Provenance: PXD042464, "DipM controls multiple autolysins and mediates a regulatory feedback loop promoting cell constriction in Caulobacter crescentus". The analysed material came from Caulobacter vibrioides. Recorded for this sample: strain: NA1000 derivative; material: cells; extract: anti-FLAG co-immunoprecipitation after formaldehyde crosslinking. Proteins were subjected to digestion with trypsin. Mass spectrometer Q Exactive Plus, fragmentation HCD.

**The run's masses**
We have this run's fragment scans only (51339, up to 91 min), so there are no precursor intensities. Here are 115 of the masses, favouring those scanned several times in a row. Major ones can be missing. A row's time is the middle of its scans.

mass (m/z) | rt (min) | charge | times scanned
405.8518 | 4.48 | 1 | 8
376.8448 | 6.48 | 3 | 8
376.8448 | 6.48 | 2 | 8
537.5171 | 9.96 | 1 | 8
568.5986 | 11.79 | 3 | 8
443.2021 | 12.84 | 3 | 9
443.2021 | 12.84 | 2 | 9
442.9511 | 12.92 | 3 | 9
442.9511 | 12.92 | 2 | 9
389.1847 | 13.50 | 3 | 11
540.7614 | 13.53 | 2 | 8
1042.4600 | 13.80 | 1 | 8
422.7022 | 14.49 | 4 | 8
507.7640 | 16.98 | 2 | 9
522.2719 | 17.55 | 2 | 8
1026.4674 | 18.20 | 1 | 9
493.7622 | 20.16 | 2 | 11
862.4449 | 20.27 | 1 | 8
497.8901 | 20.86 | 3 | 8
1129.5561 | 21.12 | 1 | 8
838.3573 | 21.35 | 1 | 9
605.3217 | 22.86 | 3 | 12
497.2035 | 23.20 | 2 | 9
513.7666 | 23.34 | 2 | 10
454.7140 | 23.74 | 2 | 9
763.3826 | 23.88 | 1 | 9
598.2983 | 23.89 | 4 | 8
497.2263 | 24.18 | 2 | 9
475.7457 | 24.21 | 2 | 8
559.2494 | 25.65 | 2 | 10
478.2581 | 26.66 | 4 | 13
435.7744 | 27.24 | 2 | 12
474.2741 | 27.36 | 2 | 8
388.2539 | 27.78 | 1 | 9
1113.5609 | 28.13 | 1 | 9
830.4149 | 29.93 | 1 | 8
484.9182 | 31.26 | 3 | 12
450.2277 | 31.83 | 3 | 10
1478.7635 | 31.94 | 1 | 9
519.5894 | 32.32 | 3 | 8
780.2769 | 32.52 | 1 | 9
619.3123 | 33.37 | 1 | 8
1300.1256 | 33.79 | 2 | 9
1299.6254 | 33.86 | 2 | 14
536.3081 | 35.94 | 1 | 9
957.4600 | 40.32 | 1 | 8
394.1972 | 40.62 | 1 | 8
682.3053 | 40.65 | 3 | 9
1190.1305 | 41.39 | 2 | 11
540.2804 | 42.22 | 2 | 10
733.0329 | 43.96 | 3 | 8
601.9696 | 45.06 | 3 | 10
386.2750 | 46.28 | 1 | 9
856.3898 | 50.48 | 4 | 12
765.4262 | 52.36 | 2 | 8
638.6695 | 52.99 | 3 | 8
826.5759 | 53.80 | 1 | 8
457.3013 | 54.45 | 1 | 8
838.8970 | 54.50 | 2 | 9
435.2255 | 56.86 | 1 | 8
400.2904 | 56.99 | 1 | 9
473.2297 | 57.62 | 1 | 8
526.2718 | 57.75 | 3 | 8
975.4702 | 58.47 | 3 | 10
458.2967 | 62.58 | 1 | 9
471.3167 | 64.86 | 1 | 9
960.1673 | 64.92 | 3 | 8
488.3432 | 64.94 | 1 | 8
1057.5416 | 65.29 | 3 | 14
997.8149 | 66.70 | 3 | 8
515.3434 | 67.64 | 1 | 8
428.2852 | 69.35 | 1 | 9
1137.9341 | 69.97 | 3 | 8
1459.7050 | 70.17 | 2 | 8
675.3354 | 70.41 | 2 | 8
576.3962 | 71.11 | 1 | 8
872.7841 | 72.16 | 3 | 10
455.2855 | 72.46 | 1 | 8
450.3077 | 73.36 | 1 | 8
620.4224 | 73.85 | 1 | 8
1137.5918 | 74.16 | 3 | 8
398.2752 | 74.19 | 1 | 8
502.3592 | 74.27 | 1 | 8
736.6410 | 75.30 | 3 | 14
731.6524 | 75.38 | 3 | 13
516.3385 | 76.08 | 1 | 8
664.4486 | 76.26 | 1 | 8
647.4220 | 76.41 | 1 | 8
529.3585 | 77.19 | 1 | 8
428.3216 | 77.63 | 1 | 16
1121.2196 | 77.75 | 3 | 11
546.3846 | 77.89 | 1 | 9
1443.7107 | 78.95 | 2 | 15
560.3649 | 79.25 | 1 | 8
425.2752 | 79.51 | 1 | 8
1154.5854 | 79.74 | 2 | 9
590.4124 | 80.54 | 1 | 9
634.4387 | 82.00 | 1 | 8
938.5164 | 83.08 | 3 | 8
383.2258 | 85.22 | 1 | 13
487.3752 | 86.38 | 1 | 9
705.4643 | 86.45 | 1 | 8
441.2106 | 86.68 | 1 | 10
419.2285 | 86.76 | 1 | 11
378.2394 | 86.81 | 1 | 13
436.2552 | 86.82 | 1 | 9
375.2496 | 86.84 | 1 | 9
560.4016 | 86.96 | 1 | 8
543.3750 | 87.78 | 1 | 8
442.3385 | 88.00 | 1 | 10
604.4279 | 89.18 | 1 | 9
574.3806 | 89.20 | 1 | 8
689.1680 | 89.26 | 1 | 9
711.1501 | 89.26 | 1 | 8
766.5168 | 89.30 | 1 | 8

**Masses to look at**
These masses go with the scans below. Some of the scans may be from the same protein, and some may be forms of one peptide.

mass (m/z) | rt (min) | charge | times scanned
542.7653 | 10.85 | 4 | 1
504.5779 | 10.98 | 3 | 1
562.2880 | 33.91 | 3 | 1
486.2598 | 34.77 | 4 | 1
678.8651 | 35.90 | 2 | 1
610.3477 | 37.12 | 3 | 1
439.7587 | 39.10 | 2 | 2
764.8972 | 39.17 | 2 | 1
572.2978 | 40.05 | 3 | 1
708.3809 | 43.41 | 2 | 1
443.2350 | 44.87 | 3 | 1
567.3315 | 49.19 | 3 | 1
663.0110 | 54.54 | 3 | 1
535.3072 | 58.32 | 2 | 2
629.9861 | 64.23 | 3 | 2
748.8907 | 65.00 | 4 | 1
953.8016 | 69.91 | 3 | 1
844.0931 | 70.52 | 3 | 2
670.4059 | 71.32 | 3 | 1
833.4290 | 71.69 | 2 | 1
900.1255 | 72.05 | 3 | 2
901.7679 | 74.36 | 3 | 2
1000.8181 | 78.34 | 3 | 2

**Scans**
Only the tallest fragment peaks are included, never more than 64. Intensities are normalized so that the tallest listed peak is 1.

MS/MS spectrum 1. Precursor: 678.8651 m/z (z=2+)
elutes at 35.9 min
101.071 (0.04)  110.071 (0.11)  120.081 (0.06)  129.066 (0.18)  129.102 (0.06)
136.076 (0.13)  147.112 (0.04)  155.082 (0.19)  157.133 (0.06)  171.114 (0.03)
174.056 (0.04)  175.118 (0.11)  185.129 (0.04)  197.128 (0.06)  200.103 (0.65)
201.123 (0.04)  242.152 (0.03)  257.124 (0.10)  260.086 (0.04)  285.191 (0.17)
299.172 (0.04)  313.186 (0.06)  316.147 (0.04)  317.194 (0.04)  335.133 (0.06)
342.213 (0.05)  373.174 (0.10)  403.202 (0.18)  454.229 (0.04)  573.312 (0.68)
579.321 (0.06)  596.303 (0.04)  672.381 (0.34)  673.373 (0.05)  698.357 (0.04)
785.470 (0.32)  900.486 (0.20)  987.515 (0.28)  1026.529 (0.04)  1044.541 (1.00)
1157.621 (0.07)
Leading candidate: AGALGSDLVGINNR
P(correct): 0.99
Protein: Indole-3-glycerol phosphate synthase (trpC, B8GWP9)
Peaks accounted for:
101.071 (0.04)[a2+]  110.071 (0.11)[none]  120.081 (0.06)[none]  129.066 (0.18)[b2+]  129.102 (0.06)[none]
136.076 (0.13)[none]  147.112 (0.04)[none]  155.082 (0.19)[none]  157.133 (0.06)[AL-CO internal]  171.114 (0.03)[LG internal]
174.056 (0.04)[none]  175.118 (0.11)[y1+]  185.129 (0.04)[AL internal]  197.128 (0.06)[none]  200.103 (0.65)[b3+]
201.123 (0.04)[none]  242.152 (0.03)[GAL internal]  257.124 (0.10)[none]  260.086 (0.04)[GSD internal]  285.191 (0.17)[a4+]
299.172 (0.04)[GALG internal]  313.186 (0.06)[b4+]  316.147 (0.04)[SDL internal]  317.194 (0.04)[none]  335.133 (0.06)[none]
342.213 (0.05)[none]  373.174 (0.10)[none]  403.202 (0.18)[y3+]  454.229 (0.04)[none]  573.312 (0.68)[y5+]
579.321 (0.06)[y11++]  596.303 (0.04)[none]  672.381 (0.34)[y6+]  673.373 (0.05)[none]  698.357 (0.04)[none]
785.470 (0.32)[y7+]  900.486 (0.20)[y8+]  987.515 (0.28)[y9+]  1026.529 (0.04)[y10-H2O+]  1044.541 (1.00)[y10+]
1157.621 (0.07)[y11+]

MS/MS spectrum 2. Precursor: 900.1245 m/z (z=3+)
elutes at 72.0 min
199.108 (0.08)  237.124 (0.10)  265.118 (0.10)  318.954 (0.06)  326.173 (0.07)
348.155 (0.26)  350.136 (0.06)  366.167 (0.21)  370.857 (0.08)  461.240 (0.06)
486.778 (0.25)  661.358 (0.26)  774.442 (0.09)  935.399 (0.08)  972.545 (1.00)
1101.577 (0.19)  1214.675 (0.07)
Leading candidate: TYTLPDLPYAYDALEPTISANTLR
P(correct): 0.90
Protein: Superoxide dismutase (CCNA_03672, A0A0H3CDZ7)
Peaks accounted for:
199.108 (0.08)[PT internal]  237.124 (0.10)[a2+]  265.118 (0.10)[b2+]  318.954 (0.06)[none]  326.173 (0.07)[LPD internal]
348.155 (0.26)[b3-H2O+]  350.136 (0.06)[AYD internal]  366.167 (0.21)[b3+]  370.857 (0.08)[none]  461.240 (0.06)[b4-H2O+]
486.778 (0.25)[y9++]  661.358 (0.26)[y6+]  774.442 (0.09)[y7+]  935.399 (0.08)[none]  972.545 (1.00)[y9+]
1101.577 (0.19)[y10+]  1214.675 (0.07)[y11+]

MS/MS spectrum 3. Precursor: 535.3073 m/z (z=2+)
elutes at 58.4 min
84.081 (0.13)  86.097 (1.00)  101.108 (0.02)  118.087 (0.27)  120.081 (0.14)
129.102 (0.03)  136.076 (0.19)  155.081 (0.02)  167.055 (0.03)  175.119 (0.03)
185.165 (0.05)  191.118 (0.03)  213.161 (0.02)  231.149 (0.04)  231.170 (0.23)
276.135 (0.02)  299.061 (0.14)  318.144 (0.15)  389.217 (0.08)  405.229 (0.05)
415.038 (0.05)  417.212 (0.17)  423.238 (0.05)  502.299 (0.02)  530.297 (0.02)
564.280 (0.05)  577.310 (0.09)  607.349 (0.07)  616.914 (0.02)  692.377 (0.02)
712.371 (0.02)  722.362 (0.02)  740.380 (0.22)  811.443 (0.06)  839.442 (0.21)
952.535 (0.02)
Leading candidate: KFFPGYVLV
P(correct): 0.99
Protein: Transcription termination/antitermination protein NusG (nusG, A0A0H3CCY8)
Peaks accounted for:
84.081 (0.13)[imm K-NH3]  86.097 (1.00)[imm L/I]  101.108 (0.02)[a1+]  118.087 (0.27)[y1+]  120.081 (0.14)[imm F]
129.102 (0.03)[none]  136.076 (0.19)[imm Y]  155.081 (0.02)[PG internal]  167.055 (0.03)[none]  175.119 (0.03)[none]
185.165 (0.05)[none]  191.118 (0.03)[none]  213.161 (0.02)[y2-H2O+]  231.149 (0.04)[none]  231.170 (0.23)[y2+]
276.135 (0.02)[none]  299.061 (0.14)[none]  318.144 (0.15)[PGY internal]  389.217 (0.08)[none]  405.229 (0.05)[b3-H2O+]
415.038 (0.05)[none]  417.212 (0.17)[PGYV internal]  423.238 (0.05)[b3+]  502.299 (0.02)[none]  530.297 (0.02)[PGYVL internal]
564.280 (0.05)[none]  577.310 (0.09)[b5+]  607.349 (0.07)[none]  616.914 (0.02)[none]  692.377 (0.02)[none]
712.371 (0.02)[none]  722.362 (0.02)[b6-H2O+]  740.380 (0.22)[b6+]  811.443 (0.06)[a7+]  839.442 (0.21)[b7+]
952.535 (0.02)[b8+]

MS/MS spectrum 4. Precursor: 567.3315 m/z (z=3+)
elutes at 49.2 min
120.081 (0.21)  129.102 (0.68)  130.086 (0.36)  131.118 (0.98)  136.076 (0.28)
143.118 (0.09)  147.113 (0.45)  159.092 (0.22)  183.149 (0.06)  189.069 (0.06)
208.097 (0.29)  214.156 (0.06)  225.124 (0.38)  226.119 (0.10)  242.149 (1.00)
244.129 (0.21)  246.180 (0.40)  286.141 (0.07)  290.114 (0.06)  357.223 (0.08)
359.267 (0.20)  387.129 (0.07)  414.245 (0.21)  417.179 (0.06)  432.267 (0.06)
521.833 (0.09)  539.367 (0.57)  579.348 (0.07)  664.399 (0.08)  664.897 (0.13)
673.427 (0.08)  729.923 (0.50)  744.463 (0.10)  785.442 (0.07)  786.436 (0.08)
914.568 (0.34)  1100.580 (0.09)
Leading candidate: LQMGLDKGLANSILVK
P(correct): 0.99
Protein: Enolase (eno, B8GW68)
Peaks accounted for:
120.081 (0.21)[none]  129.102 (0.68)[y1-H2O+]  130.086 (0.36)[y1-NH3+]  131.118 (0.98)[none]  136.076 (0.28)[none]
143.118 (0.09)[none]  147.113 (0.45)[y1+]  159.092 (0.22)[none]  183.149 (0.06)[none]  189.069 (0.06)[MG internal]
208.097 (0.29)[none]  214.156 (0.06)[a2+]  225.124 (0.38)[b2-NH3+]  226.119 (0.10)[none]  242.149 (1.00)[b2+]
244.129 (0.21)[DK internal]  246.180 (0.40)[y2+]  286.141 (0.07)[GLD internal]  290.114 (0.06)[none]  357.223 (0.08)[none]
359.267 (0.20)[y3+]  387.129 (0.07)[none]  414.245 (0.21)[none]  417.179 (0.06)[MGLD internal]  432.267 (0.06)[none]
521.833 (0.09)[y10++]  539.367 (0.57)[none]  579.348 (0.07)[y11++]  664.399 (0.08)[y13++]  664.897 (0.13)[y13++ M+1]
673.427 (0.08)[y6+]  729.923 (0.50)[y14++]  744.463 (0.10)[y7+]  785.442 (0.07)[y15-NH3++]  786.436 (0.08)[none]
914.568 (0.34)[y9+]  1100.580 (0.09)[none]

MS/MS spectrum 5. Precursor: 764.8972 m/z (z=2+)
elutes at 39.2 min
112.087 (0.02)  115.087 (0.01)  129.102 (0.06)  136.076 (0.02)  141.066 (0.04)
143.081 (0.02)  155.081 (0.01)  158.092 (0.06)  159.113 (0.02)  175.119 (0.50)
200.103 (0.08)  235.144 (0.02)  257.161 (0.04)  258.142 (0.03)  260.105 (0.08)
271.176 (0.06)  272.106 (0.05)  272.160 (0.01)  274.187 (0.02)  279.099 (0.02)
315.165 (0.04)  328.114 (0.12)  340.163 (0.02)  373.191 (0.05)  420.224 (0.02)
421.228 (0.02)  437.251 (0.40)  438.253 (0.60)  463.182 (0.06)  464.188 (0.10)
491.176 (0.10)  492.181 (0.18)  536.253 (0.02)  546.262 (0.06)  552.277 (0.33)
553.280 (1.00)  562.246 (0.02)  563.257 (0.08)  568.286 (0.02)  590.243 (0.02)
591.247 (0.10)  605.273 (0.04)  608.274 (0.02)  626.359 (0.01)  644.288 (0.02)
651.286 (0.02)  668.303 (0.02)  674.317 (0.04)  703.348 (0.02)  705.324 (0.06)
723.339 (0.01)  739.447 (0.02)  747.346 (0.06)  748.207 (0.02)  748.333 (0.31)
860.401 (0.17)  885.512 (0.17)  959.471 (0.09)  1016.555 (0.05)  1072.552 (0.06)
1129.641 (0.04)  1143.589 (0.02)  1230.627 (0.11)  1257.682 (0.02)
Leading candidate: AAGVSALVWQGGQER
P(correct): 0.99
Protein: Beta-lactamase family protein (CCNA_03743, A0A0H3CD04)
Peaks accounted for:
112.087 (0.02)[imm R-NH3]  115.087 (0.01)[a2+]  129.102 (0.06)[none]  136.076 (0.02)[none]  141.066 (0.04)[none]
143.081 (0.02)[b2+]  155.081 (0.01)[none]  158.092 (0.06)[y1-NH3+]  159.113 (0.02)[none]  175.119 (0.50)[y1+]
200.103 (0.08)[b3+]  235.144 (0.02)[none]  257.161 (0.04)[none]  258.142 (0.03)[none]  260.105 (0.08)[none]
271.176 (0.06)[none]  272.106 (0.05)[none]  272.160 (0.01)[SAL internal]  274.187 (0.02)[none]  279.099 (0.02)[none]
315.165 (0.04)[AGVS internal]  328.114 (0.12)[none]  340.163 (0.02)[none]  373.191 (0.05)[none]  420.224 (0.02)[none]
421.228 (0.02)[none]  437.251 (0.40)[none]  438.253 (0.60)[none]  463.182 (0.06)[none]  464.188 (0.10)[none]
491.176 (0.10)[none]  492.181 (0.18)[none]  536.253 (0.02)[none]  546.262 (0.06)[y5+]  552.277 (0.33)[none]
553.280 (1.00)[none]  562.246 (0.02)[none]  563.257 (0.08)[none]  568.286 (0.02)[none]  590.243 (0.02)[none]
591.247 (0.10)[none]  605.273 (0.04)[none]  608.274 (0.02)[none]  626.359 (0.01)[none]  644.288 (0.02)[none]
651.286 (0.02)[none]  668.303 (0.02)[none]  674.317 (0.04)[y6+]  703.348 (0.02)[none]  705.324 (0.06)[none]
723.339 (0.01)[none]  739.447 (0.02)[none]  747.346 (0.06)[none]  748.207 (0.02)[none]  748.333 (0.31)[none]
860.401 (0.17)[y7+]  885.512 (0.17)[none]  959.471 (0.09)[y8+]  1016.555 (0.05)[none]  1072.552 (0.06)[y9+]
1129.641 (0.04)[none]  1143.589 (0.02)[y10+]  1230.627 (0.11)[y11+]  1257.682 (0.02)[none]

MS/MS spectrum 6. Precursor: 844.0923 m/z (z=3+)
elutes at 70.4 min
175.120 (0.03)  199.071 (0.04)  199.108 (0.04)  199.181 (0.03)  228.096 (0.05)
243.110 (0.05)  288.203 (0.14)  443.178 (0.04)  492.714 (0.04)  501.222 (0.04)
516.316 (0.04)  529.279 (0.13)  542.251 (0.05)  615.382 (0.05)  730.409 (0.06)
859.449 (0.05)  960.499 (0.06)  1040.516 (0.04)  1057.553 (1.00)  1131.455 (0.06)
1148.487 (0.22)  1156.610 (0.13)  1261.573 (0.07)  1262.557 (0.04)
Leading candidate: NQGLEENFSEILVPTEDVVEIR
P(correct): 0.99
Protein: Transcription termination/antitermination protein NusG (nusG, A0A0H3CCY8)
Peaks accounted for:
175.120 (0.03)[y1+]  199.071 (0.04)[none]  199.108 (0.04)[PT internal]  199.181 (0.03)[none]  228.096 (0.05)[none]
243.110 (0.05)[b2+]  288.203 (0.14)[y2+]  443.178 (0.04)[PTED internal]  492.714 (0.04)[none]  501.222 (0.04)[none]
516.316 (0.04)[y4+]  529.279 (0.13)[y9++]  542.251 (0.05)[b5+]  615.382 (0.05)[y5+]  730.409 (0.06)[y6+]
859.449 (0.05)[y7+]  960.499 (0.06)[y8+]  1040.516 (0.04)[y9-NH3+]  1057.553 (1.00)[y9+]  1131.455 (0.06)[b10-NH3+]
1148.487 (0.22)[b10+]  1156.610 (0.13)[y10+]  1261.573 (0.07)[b11+]  1262.557 (0.04)[none]

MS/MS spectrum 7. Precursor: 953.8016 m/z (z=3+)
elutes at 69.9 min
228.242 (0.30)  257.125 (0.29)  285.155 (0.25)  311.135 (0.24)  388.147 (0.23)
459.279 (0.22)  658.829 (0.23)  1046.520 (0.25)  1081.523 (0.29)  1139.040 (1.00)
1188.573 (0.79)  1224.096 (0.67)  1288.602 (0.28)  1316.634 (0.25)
Leading candidate: GVQQAVDAVNGEIFDALSGVDAEDQRR
P(correct): 0.90
Protein: Enolase (eno, B8GW68)
Peaks accounted for:
228.242 (0.30)[none]  257.125 (0.29)[QQ internal]  285.155 (0.25)[b3+]  311.135 (0.24)[none]  388.147 (0.23)[none]
459.279 (0.22)[y3+]  658.829 (0.23)[y12++]  1046.520 (0.25)[none]  1081.523 (0.29)[y20++]  1139.040 (1.00)[y21++]
1188.573 (0.79)[y22++]  1224.096 (0.67)[y23++]  1288.602 (0.28)[none]  1316.634 (0.25)[none]

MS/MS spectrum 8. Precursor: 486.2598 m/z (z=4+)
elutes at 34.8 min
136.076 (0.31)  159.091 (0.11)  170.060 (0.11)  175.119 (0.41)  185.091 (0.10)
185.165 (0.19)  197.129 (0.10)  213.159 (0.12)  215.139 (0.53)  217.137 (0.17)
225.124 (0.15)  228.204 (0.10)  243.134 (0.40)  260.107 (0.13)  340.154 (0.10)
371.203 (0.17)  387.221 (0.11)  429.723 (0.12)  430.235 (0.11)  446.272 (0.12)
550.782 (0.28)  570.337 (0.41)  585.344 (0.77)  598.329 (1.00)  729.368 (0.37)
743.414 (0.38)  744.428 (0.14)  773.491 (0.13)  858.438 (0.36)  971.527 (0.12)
Leading candidate: RVDNLMIELDGTPNKAR
P(correct): 0.99
Protein: Enolase (eno, B8GW68)
Peaks accounted for:
136.076 (0.31)[none]  159.091 (0.11)[none]  170.060 (0.11)[none]  175.119 (0.41)[y1+]  185.091 (0.10)[none]
185.165 (0.19)[none]  197.129 (0.10)[none]  213.159 (0.12)[none]  215.139 (0.53)[IE-CO internal]  217.137 (0.17)[none]
225.124 (0.15)[IE-H2O internal]  228.204 (0.10)[none]  243.134 (0.40)[IE internal]  260.107 (0.13)[none]  340.154 (0.10)[none]
371.203 (0.17)[b3+]  387.221 (0.11)[none]  429.723 (0.12)[y8++]  430.235 (0.11)[none]  446.272 (0.12)[none]
550.782 (0.28)[y10++]  570.337 (0.41)[a5+]  585.344 (0.77)[y5+]  598.329 (1.00)[b5+]  729.368 (0.37)[b6+]
743.414 (0.38)[y7+]  744.428 (0.14)[none]  773.491 (0.13)[none]  858.438 (0.36)[y8+]  971.527 (0.12)[y9+]

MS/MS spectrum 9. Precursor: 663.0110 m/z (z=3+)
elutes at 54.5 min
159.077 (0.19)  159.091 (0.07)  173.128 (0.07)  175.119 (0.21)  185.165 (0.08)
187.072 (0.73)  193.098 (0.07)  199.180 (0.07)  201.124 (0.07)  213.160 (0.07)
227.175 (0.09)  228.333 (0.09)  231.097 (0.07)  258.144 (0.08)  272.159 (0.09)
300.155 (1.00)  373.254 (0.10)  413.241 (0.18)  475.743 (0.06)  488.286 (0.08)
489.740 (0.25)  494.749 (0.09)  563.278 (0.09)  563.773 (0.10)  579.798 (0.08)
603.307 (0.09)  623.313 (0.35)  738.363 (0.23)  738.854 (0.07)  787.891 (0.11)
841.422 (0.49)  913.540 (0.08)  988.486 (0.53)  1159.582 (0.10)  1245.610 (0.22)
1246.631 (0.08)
Leading candidate: DALLVTESGIFTHDDVVR
P(correct): 0.99
Protein: Indole-3-glycerol phosphate synthase (trpC, B8GWP9)
Peaks accounted for:
159.077 (0.19)[a2+]  159.091 (0.07)[none]  173.128 (0.07)[VT-CO internal]  175.119 (0.21)[y1+]  185.165 (0.08)[LV-CO internal]
187.072 (0.73)[b2+]  193.098 (0.07)[none]  199.180 (0.07)[LL-CO internal]  201.124 (0.07)[VT internal]  213.160 (0.07)[LV internal]
227.175 (0.09)[LL internal]  228.333 (0.09)[none]  231.097 (0.07)[TE internal]  258.144 (0.08)[SGI internal]  272.159 (0.09)[a3+]
300.155 (1.00)[b3+]  373.254 (0.10)[y3+]  413.241 (0.18)[b4+]  475.743 (0.06)[none]  488.286 (0.08)[y4+]
489.740 (0.25)[none]  494.749 (0.09)[y8++]  563.278 (0.09)[none]  563.773 (0.10)[none]  579.798 (0.08)[y10++]
603.307 (0.09)[y5+]  623.313 (0.35)[y11++]  738.363 (0.23)[y13++]  738.854 (0.07)[none]  787.891 (0.11)[y14++]
841.422 (0.49)[y7+]  913.540 (0.08)[none]  988.486 (0.53)[y8+]  1159.582 (0.10)[none]  1245.610 (0.22)[y11+]
1246.631 (0.08)[none]

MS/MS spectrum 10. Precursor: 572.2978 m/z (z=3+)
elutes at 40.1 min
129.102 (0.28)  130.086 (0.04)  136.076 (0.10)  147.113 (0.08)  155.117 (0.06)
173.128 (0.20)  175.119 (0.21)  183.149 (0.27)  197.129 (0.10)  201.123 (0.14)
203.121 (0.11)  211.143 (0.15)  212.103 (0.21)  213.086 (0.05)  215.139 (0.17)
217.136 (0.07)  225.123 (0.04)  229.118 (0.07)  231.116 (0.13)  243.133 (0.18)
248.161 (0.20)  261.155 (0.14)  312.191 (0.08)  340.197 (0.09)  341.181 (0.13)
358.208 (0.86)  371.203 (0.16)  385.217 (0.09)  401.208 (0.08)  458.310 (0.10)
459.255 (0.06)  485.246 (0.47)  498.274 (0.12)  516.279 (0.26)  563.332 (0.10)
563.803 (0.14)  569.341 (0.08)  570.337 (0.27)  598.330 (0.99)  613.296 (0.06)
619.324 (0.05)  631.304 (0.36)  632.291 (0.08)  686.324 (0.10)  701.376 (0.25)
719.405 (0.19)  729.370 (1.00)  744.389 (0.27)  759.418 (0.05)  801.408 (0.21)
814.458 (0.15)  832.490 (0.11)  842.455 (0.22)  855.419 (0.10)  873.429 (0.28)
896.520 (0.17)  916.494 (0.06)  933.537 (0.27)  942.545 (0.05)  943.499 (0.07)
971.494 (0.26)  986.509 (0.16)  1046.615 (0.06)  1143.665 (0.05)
Against scan 8, the neutral mass is about 227.14 Da lighter. Recurring here: that scan's b3+, b5+ and b6+. Shifted by that mass: that scan's y5+ to 358.208 (y3+ here), y7+ to 516.279 (y5+ here), y8+ to 631.304 (y6+ here), y9+ to 744.389 (y7+ here).
Leading candidate: RVDNLMIELDGTPNK
P(correct): 0.99
Protein: Enolase (eno, B8GW68)
Peaks accounted for:
129.102 (0.28)[y1-H2O+]  130.086 (0.04)[y1-NH3+]  136.076 (0.10)[none]  147.113 (0.08)[y1+]  155.117 (0.06)[none]
173.128 (0.20)[none]  175.119 (0.21)[none]  183.149 (0.27)[none]  197.129 (0.10)[none]  201.123 (0.14)[LD-CO internal]
203.121 (0.11)[none]  211.143 (0.15)[none]  212.103 (0.21)[PN internal]  213.086 (0.05)[none]  215.139 (0.17)[IE-CO internal]
217.136 (0.07)[none]  225.123 (0.04)[IE-H2O internal]  229.118 (0.07)[LD internal]  231.116 (0.13)[none]  243.133 (0.18)[IE internal]
248.161 (0.20)[none]  261.155 (0.14)[y2+]  312.191 (0.08)[none]  340.197 (0.09)[y3-H2O+]  341.181 (0.13)[y3-NH3+]
358.208 (0.86)[y3+]  371.203 (0.16)[b3+]  385.217 (0.09)[none]  401.208 (0.08)[none]  458.310 (0.10)[none]
459.255 (0.06)[y4+]  485.246 (0.47)[b4+]  498.274 (0.12)[none]  516.279 (0.26)[y5+]  563.332 (0.10)[none]
563.803 (0.14)[none]  569.341 (0.08)[none]  570.337 (0.27)[a5+]  598.330 (0.99)[b5+]  613.296 (0.06)[y6-H2O+]
619.324 (0.05)[none]  631.304 (0.36)[y6+]  632.291 (0.08)[none]  686.324 (0.10)[none]  701.376 (0.25)[a6+]
719.405 (0.19)[none]  729.370 (1.00)[b6+]  744.389 (0.27)[y7+]  759.418 (0.05)[none]  801.408 (0.21)[none]
814.458 (0.15)[a7+]  832.490 (0.11)[none]  842.455 (0.22)[b7+]  855.419 (0.10)[y8-H2O+]  873.429 (0.28)[y8+]
896.520 (0.17)[none]  916.494 (0.06)[none]  933.537 (0.27)[none]  942.545 (0.05)[none]  943.499 (0.07)[a8+]
971.494 (0.26)[b8+]  986.509 (0.16)[y9+]  1046.615 (0.06)[none]  1143.665 (0.05)[none]

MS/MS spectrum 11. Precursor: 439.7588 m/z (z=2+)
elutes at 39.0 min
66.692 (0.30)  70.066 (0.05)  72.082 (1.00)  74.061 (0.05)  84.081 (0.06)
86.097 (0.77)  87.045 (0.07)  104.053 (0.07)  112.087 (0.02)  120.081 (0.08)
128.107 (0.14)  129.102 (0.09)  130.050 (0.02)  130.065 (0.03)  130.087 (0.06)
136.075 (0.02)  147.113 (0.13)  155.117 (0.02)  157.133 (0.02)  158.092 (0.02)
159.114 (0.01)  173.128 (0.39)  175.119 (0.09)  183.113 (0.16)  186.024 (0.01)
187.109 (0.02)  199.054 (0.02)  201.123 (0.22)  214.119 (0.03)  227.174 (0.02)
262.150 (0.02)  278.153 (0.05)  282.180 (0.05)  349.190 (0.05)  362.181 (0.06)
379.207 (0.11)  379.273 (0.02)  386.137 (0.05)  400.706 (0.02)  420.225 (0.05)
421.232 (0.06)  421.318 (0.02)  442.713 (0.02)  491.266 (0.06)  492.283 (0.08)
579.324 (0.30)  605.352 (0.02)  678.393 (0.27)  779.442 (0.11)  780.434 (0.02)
Leading candidate: VTVSIFGR
P(correct): 0.99
Protein: Transcription termination/antitermination protein NusG (nusG, A0A0H3CCY8)
Peaks accounted for:
66.692 (0.30)[none]  70.066 (0.05)[none]  72.082 (1.00)[imm V]  74.061 (0.05)[imm T]  84.081 (0.06)[none]
86.097 (0.77)[imm L/I]  87.045 (0.07)[none]  104.053 (0.07)[none]  112.087 (0.02)[imm R-NH3]  120.081 (0.08)[imm F]
128.107 (0.14)[none]  129.102 (0.09)[none]  130.050 (0.02)[none]  130.065 (0.03)[none]  130.087 (0.06)[none]
136.075 (0.02)[none]  147.113 (0.13)[none]  155.117 (0.02)[none]  157.133 (0.02)[none]  158.092 (0.02)[y1-NH3+]
159.114 (0.01)[VS-CO internal]  173.128 (0.39)[a2+]  175.119 (0.09)[y1+]  183.113 (0.16)[b2-H2O+]  186.024 (0.01)[none]
187.109 (0.02)[VS internal]  199.054 (0.02)[none]  201.123 (0.22)[b2+]  214.119 (0.03)[none]  227.174 (0.02)[none]
262.150 (0.02)[none]  278.153 (0.05)[none]  282.180 (0.05)[b3-H2O+]  349.190 (0.05)[none]  362.181 (0.06)[y3-NH3+]
379.207 (0.11)[y3+]  379.273 (0.02)[none]  386.137 (0.05)[none]  400.706 (0.02)[none]  420.225 (0.05)[none]
421.232 (0.06)[none]  421.318 (0.02)[none]  442.713 (0.02)[none]  491.266 (0.06)[none]  492.283 (0.08)[none]
579.324 (0.30)[y5+]  605.352 (0.02)[none]  678.393 (0.27)[y6+]  779.442 (0.11)[y7+]  780.434 (0.02)[none]

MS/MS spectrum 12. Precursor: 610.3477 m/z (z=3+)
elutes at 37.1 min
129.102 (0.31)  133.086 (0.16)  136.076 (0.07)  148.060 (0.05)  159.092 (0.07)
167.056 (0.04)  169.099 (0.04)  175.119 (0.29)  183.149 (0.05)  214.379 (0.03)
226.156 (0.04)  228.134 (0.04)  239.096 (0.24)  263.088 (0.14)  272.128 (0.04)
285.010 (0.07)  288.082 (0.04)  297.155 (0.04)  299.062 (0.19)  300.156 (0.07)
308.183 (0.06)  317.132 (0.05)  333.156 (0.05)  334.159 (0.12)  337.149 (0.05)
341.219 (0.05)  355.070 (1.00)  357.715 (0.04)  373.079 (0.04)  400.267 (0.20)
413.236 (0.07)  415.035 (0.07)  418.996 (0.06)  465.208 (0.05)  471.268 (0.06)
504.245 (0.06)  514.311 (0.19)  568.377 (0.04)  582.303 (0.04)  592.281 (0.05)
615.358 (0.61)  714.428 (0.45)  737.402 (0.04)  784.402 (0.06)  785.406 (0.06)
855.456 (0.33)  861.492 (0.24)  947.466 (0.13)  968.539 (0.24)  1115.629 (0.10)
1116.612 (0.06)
Leading candidate: KVQLVGDDLFVTNPKR
P(correct): 0.99
Protein: Enolase (eno, B8GW68)
Peaks accounted for:
129.102 (0.31)[none]  133.086 (0.16)[none]  136.076 (0.07)[none]  148.060 (0.05)[none]  159.092 (0.07)[none]
167.056 (0.04)[none]  169.099 (0.04)[none]  175.119 (0.29)[y1+]  183.149 (0.05)[none]  214.379 (0.03)[none]
226.156 (0.04)[b4-H2O++]  228.134 (0.04)[VQ internal]  239.096 (0.24)[none]  263.088 (0.14)[none]  272.128 (0.04)[none]
285.010 (0.07)[none]  288.082 (0.04)[GDD internal]  297.155 (0.04)[none]  299.062 (0.19)[none]  300.156 (0.07)[none]
308.183 (0.06)[y5++]  317.132 (0.05)[none]  333.156 (0.05)[none]  334.159 (0.12)[none]  337.149 (0.05)[none]
341.219 (0.05)[VQL internal]  355.070 (1.00)[none]  357.715 (0.04)[y6++]  373.079 (0.04)[none]  400.267 (0.20)[y3+]
413.236 (0.07)[none]  415.035 (0.07)[none]  418.996 (0.06)[none]  465.208 (0.05)[none]  471.268 (0.06)[none]
504.245 (0.06)[none]  514.311 (0.19)[y4+]  568.377 (0.04)[b5+]  582.303 (0.04)[none]  592.281 (0.05)[none]
615.358 (0.61)[y5+]  714.428 (0.45)[y6+]  737.402 (0.04)[y13++]  784.402 (0.06)[none]  785.406 (0.06)[none]
855.456 (0.33)[b8+]  861.492 (0.24)[y7+]  947.466 (0.13)[none]  968.539 (0.24)[b9+]  1115.629 (0.10)[none]
1116.612 (0.06)[none]

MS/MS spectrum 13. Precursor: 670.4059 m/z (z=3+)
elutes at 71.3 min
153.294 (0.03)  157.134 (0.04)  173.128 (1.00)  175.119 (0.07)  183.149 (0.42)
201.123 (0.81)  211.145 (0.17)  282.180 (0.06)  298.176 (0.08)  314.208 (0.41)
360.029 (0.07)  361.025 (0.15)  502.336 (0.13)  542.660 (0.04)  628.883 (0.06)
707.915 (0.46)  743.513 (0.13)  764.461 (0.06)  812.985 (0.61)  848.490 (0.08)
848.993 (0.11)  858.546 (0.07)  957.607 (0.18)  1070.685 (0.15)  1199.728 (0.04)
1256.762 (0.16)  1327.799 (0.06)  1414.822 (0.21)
Leading candidate: SILAPISAGELVDKITILR
P(correct): 0.99
Protein: Uncharacterized protein (CCNA_01929, A0A0H3C938)
Peaks accounted for:
153.294 (0.03)[none]  157.134 (0.04)[none]  173.128 (1.00)[a2+]  175.119 (0.07)[y1+]  183.149 (0.42)[PI-CO internal]
201.123 (0.81)[b2+]  211.145 (0.17)[PI internal]  282.180 (0.06)[LAP internal]  298.176 (0.08)[PIS internal]  314.208 (0.41)[b3+]
360.029 (0.07)[none]  361.025 (0.15)[none]  502.336 (0.13)[y4+]  542.660 (0.04)[none]  628.883 (0.06)[y11++]
707.915 (0.46)[y13++]  743.513 (0.13)[y6+]  764.461 (0.06)[y14++]  812.985 (0.61)[y15++]  848.490 (0.08)[none]
848.993 (0.11)[none]  858.546 (0.07)[y7+]  957.607 (0.18)[y8+]  1070.685 (0.15)[y9+]  1199.728 (0.04)[y10+]
1256.762 (0.16)[y11+]  1327.799 (0.06)[y12+]  1414.822 (0.21)[y13+]

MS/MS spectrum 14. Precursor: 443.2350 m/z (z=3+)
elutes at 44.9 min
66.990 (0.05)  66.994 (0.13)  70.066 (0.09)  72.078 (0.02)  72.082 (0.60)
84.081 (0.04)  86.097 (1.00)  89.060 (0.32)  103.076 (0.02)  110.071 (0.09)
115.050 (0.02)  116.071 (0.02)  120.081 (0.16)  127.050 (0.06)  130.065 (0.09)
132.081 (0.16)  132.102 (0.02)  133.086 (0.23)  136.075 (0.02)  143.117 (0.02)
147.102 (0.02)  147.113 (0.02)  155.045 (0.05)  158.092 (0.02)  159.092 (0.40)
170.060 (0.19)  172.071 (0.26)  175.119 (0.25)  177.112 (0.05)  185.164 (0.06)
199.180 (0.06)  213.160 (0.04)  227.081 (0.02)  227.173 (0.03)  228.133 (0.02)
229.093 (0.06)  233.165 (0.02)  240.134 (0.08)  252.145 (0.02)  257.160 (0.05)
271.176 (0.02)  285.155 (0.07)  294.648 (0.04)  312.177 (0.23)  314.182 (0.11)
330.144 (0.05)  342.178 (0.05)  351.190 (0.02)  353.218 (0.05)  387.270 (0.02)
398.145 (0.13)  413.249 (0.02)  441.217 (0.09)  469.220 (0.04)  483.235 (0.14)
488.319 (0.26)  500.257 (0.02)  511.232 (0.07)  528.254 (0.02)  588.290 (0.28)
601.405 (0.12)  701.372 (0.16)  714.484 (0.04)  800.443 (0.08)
Leading candidate: WGGGGIVLFEHR
P(correct): 0.99
Protein: Beta/gamma crystallin family protein (CCNA_01075, A0A0H3C5H4)
Peaks accounted for:
66.990 (0.05)[none]  66.994 (0.13)[none]  70.066 (0.09)[none]  72.078 (0.02)[none]  72.082 (0.60)[imm V]
84.081 (0.04)[none]  86.097 (1.00)[imm L/I]  89.060 (0.32)[none]  103.076 (0.02)[none]  110.071 (0.09)[imm H]
115.050 (0.02)[GG internal]  116.071 (0.02)[none]  120.081 (0.16)[imm F]  127.050 (0.06)[none]  130.065 (0.09)[none]
132.081 (0.16)[none]  132.102 (0.02)[none]  133.086 (0.23)[none]  136.075 (0.02)[none]  143.117 (0.02)[none]
147.102 (0.02)[none]  147.113 (0.02)[none]  155.045 (0.05)[none]  158.092 (0.02)[y1-NH3+]  159.092 (0.40)[imm W]
170.060 (0.19)[none]  172.071 (0.26)[GGG internal]  175.119 (0.25)[y1+]  177.112 (0.05)[none]  185.164 (0.06)[IV-CO internal]
199.180 (0.06)[none]  213.160 (0.04)[IV internal]  227.081 (0.02)[none]  227.173 (0.03)[none]  228.133 (0.02)[GGI internal]
229.093 (0.06)[GGGG internal]  233.165 (0.02)[none]  240.134 (0.08)[none]  252.145 (0.02)[none]  257.160 (0.05)[none]
271.176 (0.02)[none]  285.155 (0.07)[GGGI internal]  294.648 (0.04)[y4++]  312.177 (0.23)[y2+]  314.182 (0.11)[none]
330.144 (0.05)[none]  342.178 (0.05)[none]  351.190 (0.02)[y5++]  353.218 (0.05)[none]  387.270 (0.02)[none]
398.145 (0.13)[none]  413.249 (0.02)[none]  441.217 (0.09)[y3+]  469.220 (0.04)[none]  483.235 (0.14)[none]
488.319 (0.26)[none]  500.257 (0.02)[none]  511.232 (0.07)[none]  528.254 (0.02)[b6+]  588.290 (0.28)[y4+]
601.405 (0.12)[none]  701.372 (0.16)[y5+]  714.484 (0.04)[none]  800.443 (0.08)[y6+]

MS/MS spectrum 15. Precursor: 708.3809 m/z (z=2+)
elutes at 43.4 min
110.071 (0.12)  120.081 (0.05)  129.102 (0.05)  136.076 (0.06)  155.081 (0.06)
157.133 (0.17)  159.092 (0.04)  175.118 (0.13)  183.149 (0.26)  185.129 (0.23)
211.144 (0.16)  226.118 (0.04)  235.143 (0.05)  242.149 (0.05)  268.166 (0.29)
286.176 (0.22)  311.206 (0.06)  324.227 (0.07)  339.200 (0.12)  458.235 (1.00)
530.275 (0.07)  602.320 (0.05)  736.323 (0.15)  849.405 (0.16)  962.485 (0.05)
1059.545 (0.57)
Leading candidate: LATAPLLYDPGER
P(correct): 0.99
Protein: Beta-lactamase family protein (CCNA_03743, A0A0H3CD04)
Peaks accounted for:
110.071 (0.12)[none]  120.081 (0.05)[none]  129.102 (0.05)[none]  136.076 (0.06)[imm Y]  155.081 (0.06)[PG internal]
157.133 (0.17)[a2+]  159.092 (0.04)[none]  175.118 (0.13)[y1+]  183.149 (0.26)[PL-CO internal]  185.129 (0.23)[b2+]
211.144 (0.16)[PL internal]  226.118 (0.04)[none]  235.143 (0.05)[none]  242.149 (0.05)[none]  268.166 (0.29)[b3-H2O+]
286.176 (0.22)[b3+]  311.206 (0.06)[none]  324.227 (0.07)[PLL internal]  339.200 (0.12)[b4-H2O+]  458.235 (1.00)[y4+]
530.275 (0.07)[y9++]  602.320 (0.05)[PLLYD internal]  736.323 (0.15)[y6+]  849.405 (0.16)[y7+]  962.485 (0.05)[y8+]
1059.545 (0.57)[y9+]

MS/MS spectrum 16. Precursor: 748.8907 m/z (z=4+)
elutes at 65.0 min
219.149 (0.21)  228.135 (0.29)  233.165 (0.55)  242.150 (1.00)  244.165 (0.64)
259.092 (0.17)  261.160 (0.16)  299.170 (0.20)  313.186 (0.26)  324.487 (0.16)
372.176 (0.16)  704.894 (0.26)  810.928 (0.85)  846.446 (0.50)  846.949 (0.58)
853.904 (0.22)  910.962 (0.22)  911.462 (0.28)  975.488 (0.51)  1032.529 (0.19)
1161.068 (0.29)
Leading candidate: ALGAVFIEELEEAPDDRPVVFSAHGVPK
P(correct): 0.90
Protein: 4-hydroxy-3-methylbut-2-enyl diphosphate reductase (ispH, Q9A345)
Peaks accounted for:
219.149 (0.21)[none]  228.135 (0.29)[GAV internal]  233.165 (0.55)[FI-CO internal]  242.150 (1.00)[b3+]  244.165 (0.64)[y2+]
259.092 (0.17)[EE internal]  261.160 (0.16)[FI internal]  299.170 (0.20)[none]  313.186 (0.26)[b4+]  324.487 (0.16)[none]
372.176 (0.16)[IEE internal]  704.894 (0.26)[y13++]  810.928 (0.85)[y15++]  846.446 (0.50)[y16++]  846.949 (0.58)[y16++ M+1]
853.904 (0.22)[none]  910.962 (0.22)[y17++]  911.462 (0.28)[y17++ M+1]  975.488 (0.51)[y18++]  1032.529 (0.19)[none]
1161.068 (0.29)[y21++]

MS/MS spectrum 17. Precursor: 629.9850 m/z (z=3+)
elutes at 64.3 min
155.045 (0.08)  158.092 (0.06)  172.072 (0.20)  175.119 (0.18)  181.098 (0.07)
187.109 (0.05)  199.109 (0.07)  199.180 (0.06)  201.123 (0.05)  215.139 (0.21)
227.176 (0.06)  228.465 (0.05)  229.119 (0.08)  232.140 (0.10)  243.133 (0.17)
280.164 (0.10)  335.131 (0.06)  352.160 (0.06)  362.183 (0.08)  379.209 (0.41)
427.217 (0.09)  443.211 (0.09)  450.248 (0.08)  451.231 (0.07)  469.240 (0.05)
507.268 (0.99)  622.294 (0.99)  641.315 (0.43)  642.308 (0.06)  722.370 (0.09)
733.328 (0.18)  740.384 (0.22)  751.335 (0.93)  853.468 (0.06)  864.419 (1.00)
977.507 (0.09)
Leading candidate: GNPTVEVDVILEDGAFGR
P(correct): 0.99
Protein: Enolase (eno, B8GW68)
Peaks accounted for:
155.045 (0.08)[b2-NH3+]  158.092 (0.06)[y1-NH3+]  172.072 (0.20)[b2+]  175.119 (0.18)[y1+]  181.098 (0.07)[PT-H2O internal]
187.109 (0.05)[none]  199.109 (0.07)[PT internal]  199.180 (0.06)[IL-CO internal]  201.123 (0.05)[TV internal]  215.139 (0.21)[LE-CO internal]
227.176 (0.06)[IL internal]  228.465 (0.05)[none]  229.119 (0.08)[VE internal]  232.140 (0.10)[y2+]  243.133 (0.17)[LE internal]
280.164 (0.10)[none]  335.131 (0.06)[none]  352.160 (0.06)[b4-H2O+]  362.183 (0.08)[y3-NH3+]  379.209 (0.41)[y3+]
427.217 (0.09)[PTVE internal]  443.211 (0.09)[VEVD internal]  450.248 (0.08)[y4+]  451.231 (0.07)[b5-H2O+]  469.240 (0.05)[b5+]
507.268 (0.99)[y5+]  622.294 (0.99)[y6+]  641.315 (0.43)[PTVEVD internal]  642.308 (0.06)[none]  722.370 (0.09)[none]
733.328 (0.18)[y7-H2O+]  740.384 (0.22)[none]  751.335 (0.93)[y7+]  853.468 (0.06)[none]  864.419 (1.00)[y8+]
977.507 (0.09)[y9+]

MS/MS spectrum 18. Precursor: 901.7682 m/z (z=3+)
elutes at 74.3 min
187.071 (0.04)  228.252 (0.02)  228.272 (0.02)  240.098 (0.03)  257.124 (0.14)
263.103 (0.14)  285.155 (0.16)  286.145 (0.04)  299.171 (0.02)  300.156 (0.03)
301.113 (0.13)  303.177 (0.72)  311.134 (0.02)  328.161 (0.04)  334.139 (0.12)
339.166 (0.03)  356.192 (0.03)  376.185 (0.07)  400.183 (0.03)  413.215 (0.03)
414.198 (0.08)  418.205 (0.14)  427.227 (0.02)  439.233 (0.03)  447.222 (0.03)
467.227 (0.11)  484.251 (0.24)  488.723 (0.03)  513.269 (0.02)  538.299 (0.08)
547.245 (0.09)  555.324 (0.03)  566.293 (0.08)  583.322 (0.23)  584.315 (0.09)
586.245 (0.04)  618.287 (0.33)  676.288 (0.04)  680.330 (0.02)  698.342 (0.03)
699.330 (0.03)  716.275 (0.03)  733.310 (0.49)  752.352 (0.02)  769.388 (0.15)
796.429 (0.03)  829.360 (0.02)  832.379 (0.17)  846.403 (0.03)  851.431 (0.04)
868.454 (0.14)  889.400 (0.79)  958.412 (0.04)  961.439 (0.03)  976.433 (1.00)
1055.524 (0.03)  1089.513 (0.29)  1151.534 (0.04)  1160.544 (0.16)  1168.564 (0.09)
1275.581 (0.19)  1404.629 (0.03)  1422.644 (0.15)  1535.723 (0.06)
Leading candidate: GVQQAVDAVNGEIFDALSGVDAEDQR
P(correct): 0.99
Protein: Enolase (eno, B8GW68)
Peaks accounted for:
187.071 (0.04)[DA internal]  228.252 (0.02)[none]  228.272 (0.02)[none]  240.098 (0.03)[none]  257.124 (0.14)[QQ internal]
263.103 (0.14)[FD internal]  285.155 (0.16)[b3+]  286.145 (0.04)[y2-NH3+]  299.171 (0.02)[QAV internal]  300.156 (0.03)[GEI internal]
301.113 (0.13)[NGE internal]  303.177 (0.72)[y2+]  311.134 (0.02)[none]  328.161 (0.04)[QQA internal]  334.139 (0.12)[FDA internal]
339.166 (0.03)[none]  356.192 (0.03)[VQQ internal]  376.185 (0.07)[IFD internal]  400.183 (0.03)[DAVN internal]  413.215 (0.03)[b4+]
414.198 (0.08)[QAVD internal]  418.205 (0.14)[y3+]  427.227 (0.02)[VQQA internal]  439.233 (0.03)[none]  447.222 (0.03)[GEIF internal]
467.227 (0.11)[b5-NH3+]  484.251 (0.24)[b5+]  488.723 (0.03)[y9++]  513.269 (0.02)[none]  538.299 (0.08)[none]
547.245 (0.09)[y4+]  555.324 (0.03)[a6+]  566.293 (0.08)[b6-NH3+]  583.322 (0.23)[b6+]  584.315 (0.09)[none]
586.245 (0.04)[none]  618.287 (0.33)[y5+]  676.288 (0.04)[none]  680.330 (0.02)[b7-H2O+]  698.342 (0.03)[b7+]
699.330 (0.03)[none]  716.275 (0.03)[y6-NH3+]  733.310 (0.49)[y6+]  752.352 (0.02)[b8-NH3+]  769.388 (0.15)[b8+]
796.429 (0.03)[none]  829.360 (0.02)[none]  832.379 (0.17)[y7+]  846.403 (0.03)[none]  851.431 (0.04)[b9-NH3+]
868.454 (0.14)[b9+]  889.400 (0.79)[y8+]  958.412 (0.04)[y9-H2O+]  961.439 (0.03)[none]  976.433 (1.00)[y9+]
1055.524 (0.03)[none]  1089.513 (0.29)[y10+]  1151.534 (0.04)[b12-NH3+]  1160.544 (0.16)[y11+]  1168.564 (0.09)[b12+]
1275.581 (0.19)[y12+]  1404.629 (0.03)[y13-H2O+]  1422.644 (0.15)[y13+]  1535.723 (0.06)[y14+]

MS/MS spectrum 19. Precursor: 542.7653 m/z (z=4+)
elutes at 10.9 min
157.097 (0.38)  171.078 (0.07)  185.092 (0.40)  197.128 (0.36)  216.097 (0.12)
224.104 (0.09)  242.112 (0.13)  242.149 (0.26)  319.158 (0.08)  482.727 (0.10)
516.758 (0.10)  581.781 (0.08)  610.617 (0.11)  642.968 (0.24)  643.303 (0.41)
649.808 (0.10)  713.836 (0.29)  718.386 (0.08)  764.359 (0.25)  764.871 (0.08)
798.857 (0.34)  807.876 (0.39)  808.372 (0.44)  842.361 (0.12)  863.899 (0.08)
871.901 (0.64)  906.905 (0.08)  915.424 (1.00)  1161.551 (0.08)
Leading candidate: AAVPSGASTGAHEANEKRDGDK
P(correct): 0.99
Protein: Enolase (eno, B8GW68)
Peaks accounted for:
157.097 (0.38)[PS-CO internal]  171.078 (0.07)[none]  185.092 (0.40)[PS internal]  197.128 (0.36)[VP internal]  216.097 (0.12)[SGA internal]
224.104 (0.09)[PSG-H2O internal]  242.112 (0.13)[PSG internal]  242.149 (0.26)[b3+]  319.158 (0.08)[y3+]  482.727 (0.10)[none]
516.758 (0.10)[y9++]  581.781 (0.08)[none]  610.617 (0.11)[y18+++]  642.968 (0.24)[y19+++]  643.303 (0.41)[y19+++ M+1]
649.808 (0.10)[y11++]  713.836 (0.29)[y13++]  718.386 (0.08)[y6+]  764.359 (0.25)[y14++]  764.871 (0.08)[none]
798.857 (0.34)[none]  807.876 (0.39)[y15++]  808.372 (0.44)[y15++ M+1]  842.361 (0.12)[none]  863.899 (0.08)[none]
871.901 (0.64)[y17++]  906.905 (0.08)[y18-NH3++]  915.424 (1.00)[y18++]  1161.551 (0.08)[y10+]

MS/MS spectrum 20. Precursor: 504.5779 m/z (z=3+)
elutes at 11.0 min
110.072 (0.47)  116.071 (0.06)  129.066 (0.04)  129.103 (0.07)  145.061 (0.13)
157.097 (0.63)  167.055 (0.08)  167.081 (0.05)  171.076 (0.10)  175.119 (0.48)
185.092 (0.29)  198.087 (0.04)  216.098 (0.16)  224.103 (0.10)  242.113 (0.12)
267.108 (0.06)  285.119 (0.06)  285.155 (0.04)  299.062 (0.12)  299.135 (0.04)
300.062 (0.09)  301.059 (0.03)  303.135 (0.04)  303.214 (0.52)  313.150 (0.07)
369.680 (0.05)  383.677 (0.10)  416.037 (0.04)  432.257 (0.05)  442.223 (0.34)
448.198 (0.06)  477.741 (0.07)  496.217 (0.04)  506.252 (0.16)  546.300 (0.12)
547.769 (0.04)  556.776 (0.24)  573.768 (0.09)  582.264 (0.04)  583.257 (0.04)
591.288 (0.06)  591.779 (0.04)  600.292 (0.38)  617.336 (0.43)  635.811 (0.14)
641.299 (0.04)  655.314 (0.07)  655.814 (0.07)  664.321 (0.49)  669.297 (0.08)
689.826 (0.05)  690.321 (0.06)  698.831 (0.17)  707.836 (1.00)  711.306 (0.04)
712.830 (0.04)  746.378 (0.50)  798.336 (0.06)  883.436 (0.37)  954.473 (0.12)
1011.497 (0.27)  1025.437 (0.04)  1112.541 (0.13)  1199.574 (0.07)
Leading candidate: PSGASTGAHEANEKR
P(correct): 0.99
Protein: Enolase (eno, B8GW68)
Peaks accounted for:
110.072 (0.47)[imm H]  116.071 (0.06)[none]  129.066 (0.04)[GA internal]  129.103 (0.07)[none]  145.061 (0.13)[SG internal]
157.097 (0.63)[a2+]  167.055 (0.08)[none]  167.081 (0.05)[b2-H2O+]  171.076 (0.10)[none]  175.119 (0.48)[y1+]
185.092 (0.29)[b2+]  198.087 (0.04)[SGA-H2O internal]  216.098 (0.16)[SGA internal]  224.103 (0.10)[b3-H2O+]  242.113 (0.12)[b3+]
267.108 (0.06)[HE internal]  285.119 (0.06)[none]  285.155 (0.04)[a4+]  299.062 (0.12)[none]  299.135 (0.04)[none]
300.062 (0.09)[none]  301.059 (0.03)[none]  303.135 (0.04)[none]  303.214 (0.52)[y2+]  313.150 (0.07)[b4+]
369.680 (0.05)[none]  383.677 (0.10)[b9++]  416.037 (0.04)[none]  432.257 (0.05)[y3+]  442.223 (0.34)[y7++]
448.198 (0.06)[b10++]  477.741 (0.07)[y8++]  496.217 (0.04)[none]  506.252 (0.16)[y9++]  546.300 (0.12)[y4+]
547.769 (0.04)[y10-H2O++]  556.776 (0.24)[y10++]  573.768 (0.09)[none]  582.264 (0.04)[none]  583.257 (0.04)[none]
591.288 (0.06)[y11-H2O++]  591.779 (0.04)[y11-NH3++]  600.292 (0.38)[y11++]  617.336 (0.43)[y5+]  635.811 (0.14)[y12++]
641.299 (0.04)[none]  655.314 (0.07)[y13-H2O++]  655.814 (0.07)[y13-H2O++ M+1]  664.321 (0.49)[y13++]  669.297 (0.08)[none]
689.826 (0.05)[none]  690.321 (0.06)[none]  698.831 (0.17)[y14-H2O++]  707.836 (1.00)[y14++]  711.306 (0.04)[none]
712.830 (0.04)[none]  746.378 (0.50)[y6+]  798.336 (0.06)[none]  883.436 (0.37)[y7+]  954.473 (0.12)[y8+]
1011.497 (0.27)[y9+]  1025.437 (0.04)[none]  1112.541 (0.13)[y10+]  1199.574 (0.07)[y11+]

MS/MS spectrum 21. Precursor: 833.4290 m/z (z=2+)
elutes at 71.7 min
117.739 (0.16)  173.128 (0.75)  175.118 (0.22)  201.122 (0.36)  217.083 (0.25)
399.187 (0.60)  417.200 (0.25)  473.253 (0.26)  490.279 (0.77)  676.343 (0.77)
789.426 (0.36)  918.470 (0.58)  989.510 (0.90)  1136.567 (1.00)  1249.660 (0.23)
Leading candidate: SISEIFAELGEPAFR
P(correct): 0.99
Protein: Shikimate kinase (aroK, B8H331)
Peaks accounted for:
117.739 (0.16)[none]  173.128 (0.75)[a2+]  175.118 (0.22)[y1+]  201.122 (0.36)[b2+]  217.083 (0.25)[SE internal]
399.187 (0.60)[b4-H2O+]  417.200 (0.25)[b4+]  473.253 (0.26)[y4-NH3+]  490.279 (0.77)[y4+]  676.343 (0.77)[y6+]
789.426 (0.36)[y7+]  918.470 (0.58)[y8+]  989.510 (0.90)[y9+]  1136.567 (1.00)[y10+]  1249.660 (0.23)[y11+]

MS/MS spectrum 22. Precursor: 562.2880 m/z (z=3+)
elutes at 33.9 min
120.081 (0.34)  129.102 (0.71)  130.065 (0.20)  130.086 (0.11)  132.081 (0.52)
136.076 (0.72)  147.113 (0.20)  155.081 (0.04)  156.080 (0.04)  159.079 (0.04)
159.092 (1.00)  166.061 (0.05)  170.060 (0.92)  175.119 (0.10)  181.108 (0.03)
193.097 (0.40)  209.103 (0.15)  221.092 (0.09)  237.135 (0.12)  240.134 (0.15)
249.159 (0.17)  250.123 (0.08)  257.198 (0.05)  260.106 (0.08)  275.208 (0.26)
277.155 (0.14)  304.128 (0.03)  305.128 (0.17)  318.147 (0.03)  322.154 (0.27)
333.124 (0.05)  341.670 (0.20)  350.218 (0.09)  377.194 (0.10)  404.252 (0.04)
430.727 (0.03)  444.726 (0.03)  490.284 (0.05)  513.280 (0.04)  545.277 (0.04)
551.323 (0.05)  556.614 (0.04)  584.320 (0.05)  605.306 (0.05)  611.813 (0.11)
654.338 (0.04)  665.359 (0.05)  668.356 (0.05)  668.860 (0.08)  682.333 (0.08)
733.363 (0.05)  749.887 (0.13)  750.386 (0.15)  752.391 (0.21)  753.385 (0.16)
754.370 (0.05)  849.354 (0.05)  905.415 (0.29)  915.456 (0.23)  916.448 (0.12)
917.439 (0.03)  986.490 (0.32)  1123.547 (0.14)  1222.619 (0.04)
Leading candidate: WYIVHAYSNFEKK
P(correct): 0.99
Protein: Transcription termination/antitermination protein NusG (nusG, A0A0H3CCY8)
Peaks accounted for:
120.081 (0.34)[imm F]  129.102 (0.71)[y1-H2O+]  130.065 (0.20)[none]  130.086 (0.11)[y1-NH3+]  132.081 (0.52)[none]
136.076 (0.72)[imm Y]  147.113 (0.20)[y1+]  155.081 (0.04)[none]  156.080 (0.04)[none]  159.079 (0.04)[none]
159.092 (1.00)[imm W]  166.061 (0.05)[none]  170.060 (0.92)[none]  175.119 (0.10)[none]  181.108 (0.03)[HA-CO internal]
193.097 (0.40)[none]  209.103 (0.15)[HA internal]  221.092 (0.09)[none]  237.135 (0.12)[VH internal]  240.134 (0.15)[none]
249.159 (0.17)[YI-CO internal]  250.123 (0.08)[none]  257.198 (0.05)[y2-H2O+]  260.106 (0.08)[none]  275.208 (0.26)[y2+]
277.155 (0.14)[YI internal]  304.128 (0.03)[none]  305.128 (0.17)[none]  318.147 (0.03)[none]  322.154 (0.27)[a2+]
333.124 (0.05)[none]  341.670 (0.20)[none]  350.218 (0.09)[IVH internal]  377.194 (0.10)[none]  404.252 (0.04)[y3+]
430.727 (0.03)[none]  444.726 (0.03)[none]  490.284 (0.05)[none]  513.280 (0.04)[YIVH internal]  545.277 (0.04)[none]
551.323 (0.05)[y4+]  556.614 (0.04)[precursor-NH3+++]  584.320 (0.05)[none]  605.306 (0.05)[none]  611.813 (0.11)[y10++]
654.338 (0.04)[none]  665.359 (0.05)[y5+]  668.356 (0.05)[y11++]  668.860 (0.08)[none]  682.333 (0.08)[none]
733.363 (0.05)[none]  749.887 (0.13)[y12++]  750.386 (0.15)[y12++ M+1]  752.391 (0.21)[y6+]  753.385 (0.16)[none]
754.370 (0.05)[none]  849.354 (0.05)[none]  905.415 (0.29)[none]  915.456 (0.23)[y7+]  916.448 (0.12)[none]
917.439 (0.03)[none]  986.490 (0.32)[y8+]  1123.547 (0.14)[y9+]  1222.619 (0.04)[y10+]
Further peaks fit a co-eluting peptide: GYGDQDLAMR [z=2] - y1+ 175.119, b2+ 221.092, y3+ 377.194, y5+ 605.306, y6+ 733.363, y8+ 905.415

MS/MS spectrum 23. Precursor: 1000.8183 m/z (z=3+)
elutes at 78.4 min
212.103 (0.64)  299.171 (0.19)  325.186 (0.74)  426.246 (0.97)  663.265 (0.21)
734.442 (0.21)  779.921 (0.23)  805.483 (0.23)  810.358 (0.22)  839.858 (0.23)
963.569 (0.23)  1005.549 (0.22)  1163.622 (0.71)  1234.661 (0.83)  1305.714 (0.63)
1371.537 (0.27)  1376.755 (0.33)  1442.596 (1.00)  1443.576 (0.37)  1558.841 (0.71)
Leading candidate: DAGHNTNVGDEGGFAPNLASAEAALDFIVK
P(correct): 0.60
Protein: Enolase (eno, B8GW68), if the peptide is right
Peaks accounted for:
212.103 (0.64)[PN internal]  299.171 (0.19)[NLA internal]  325.186 (0.74)[PNL internal]  426.246 (0.97)[none]  663.265 (0.21)[none]
734.442 (0.21)[y6+]  779.921 (0.23)[y15++]  805.483 (0.23)[y7+]  810.358 (0.22)[none]  839.858 (0.23)[none]
963.569 (0.23)[none]  1005.549 (0.22)[y9+]  1163.622 (0.71)[y11+]  1234.661 (0.83)[y12+]  1305.714 (0.63)[none]
1371.537 (0.27)[b14+]  1376.755 (0.33)[none]  1442.596 (1.00)[b15+]  1443.576 (0.37)[none]  1558.841 (0.71)[y15+]

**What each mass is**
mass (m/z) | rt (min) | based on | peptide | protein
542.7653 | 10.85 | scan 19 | AAVPSGASTGAHEANEKRDGDK | eno
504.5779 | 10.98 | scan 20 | PSGASTGAHEANEKR | eno
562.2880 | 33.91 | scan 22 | WYIVHAYSNFEKK | nusG
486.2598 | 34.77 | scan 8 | RVDNLMIELDGTPNKAR | eno
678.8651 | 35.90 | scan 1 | AGALGSDLVGINNR | trpC
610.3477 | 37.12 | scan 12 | KVQLVGDDLFVTNPKR | eno
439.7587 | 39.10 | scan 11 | VTVSIFGR | nusG
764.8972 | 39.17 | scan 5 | AAGVSALVWQGGQER | Beta-lactamase family protein (A0A0H3CD04)
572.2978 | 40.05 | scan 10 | RVDNLMIELDGTPNK | eno
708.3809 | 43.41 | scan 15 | LATAPLLYDPGER | Beta-lactamase family protein (A0A0H3CD04)
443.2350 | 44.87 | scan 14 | WGGGGIVLFEHR | Beta/gamma crystallin family protein (A0A0H3C5H4)
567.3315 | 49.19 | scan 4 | LQMGLDKGLANSILVK | eno
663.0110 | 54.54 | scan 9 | DALLVTESGIFTHDDVVR | trpC
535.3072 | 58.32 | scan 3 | KFFPGYVLV | nusG
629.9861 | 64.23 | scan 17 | GNPTVEVDVILEDGAFGR | eno
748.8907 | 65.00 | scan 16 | ALGAVFIEELEEAPDDRPVVFSAHGVPK | ispH
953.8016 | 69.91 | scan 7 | GVQQAVDAVNGEIFDALSGVDAEDQRR | eno
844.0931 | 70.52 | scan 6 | NQGLEENFSEILVPTEDVVEIR | nusG
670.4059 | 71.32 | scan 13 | SILAPISAGELVDKITILR | Uncharacterized protein (A0A0H3C938)
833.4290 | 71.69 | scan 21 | SISEIFAELGEPAFR | aroK
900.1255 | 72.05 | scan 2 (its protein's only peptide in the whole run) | TYTLPDLPYAYDALEPTISANTLR | Superoxide dismutase (A0A0H3CDZ7) (rests on one peptide)
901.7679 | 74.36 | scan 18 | GVQQAVDAVNGEIFDALSGVDAEDQR | eno
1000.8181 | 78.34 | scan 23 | DAGHNTNVGDEGGFAPNLASAEAALDFIVK (uncertain) | eno, if the peptide is right

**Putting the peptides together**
- Scans 1 and 9: 2 peptides of Indole-3-glycerol phosphate synthase (trpC, B8GWP9). These scans cover residues 180-193 and 215-232 of its 262 residues.
- Scans 3, 6, 11 and 22: 4 peptides of Transcription termination/antitermination protein NusG (nusG, A0A0H3CCY8). These scans cover residues 13-25, 36-57, 67-75 and 163-170 of its 185 residues.
- Scans 4, 7, 8, 10, 12, 17, 18, 19 and 20: 9 peptides of Enolase (eno, B8GW68). These scans cover residues 17-56, 63-105 and 306-337 of its 426 residues. Scan 23 may belong here too.
- Scans 5 and 15: 2 peptides of Beta-lactamase family protein (CCNA_03743, A0A0H3CD04). These scans cover residues 110-124 and 245-257 of its 479 residues.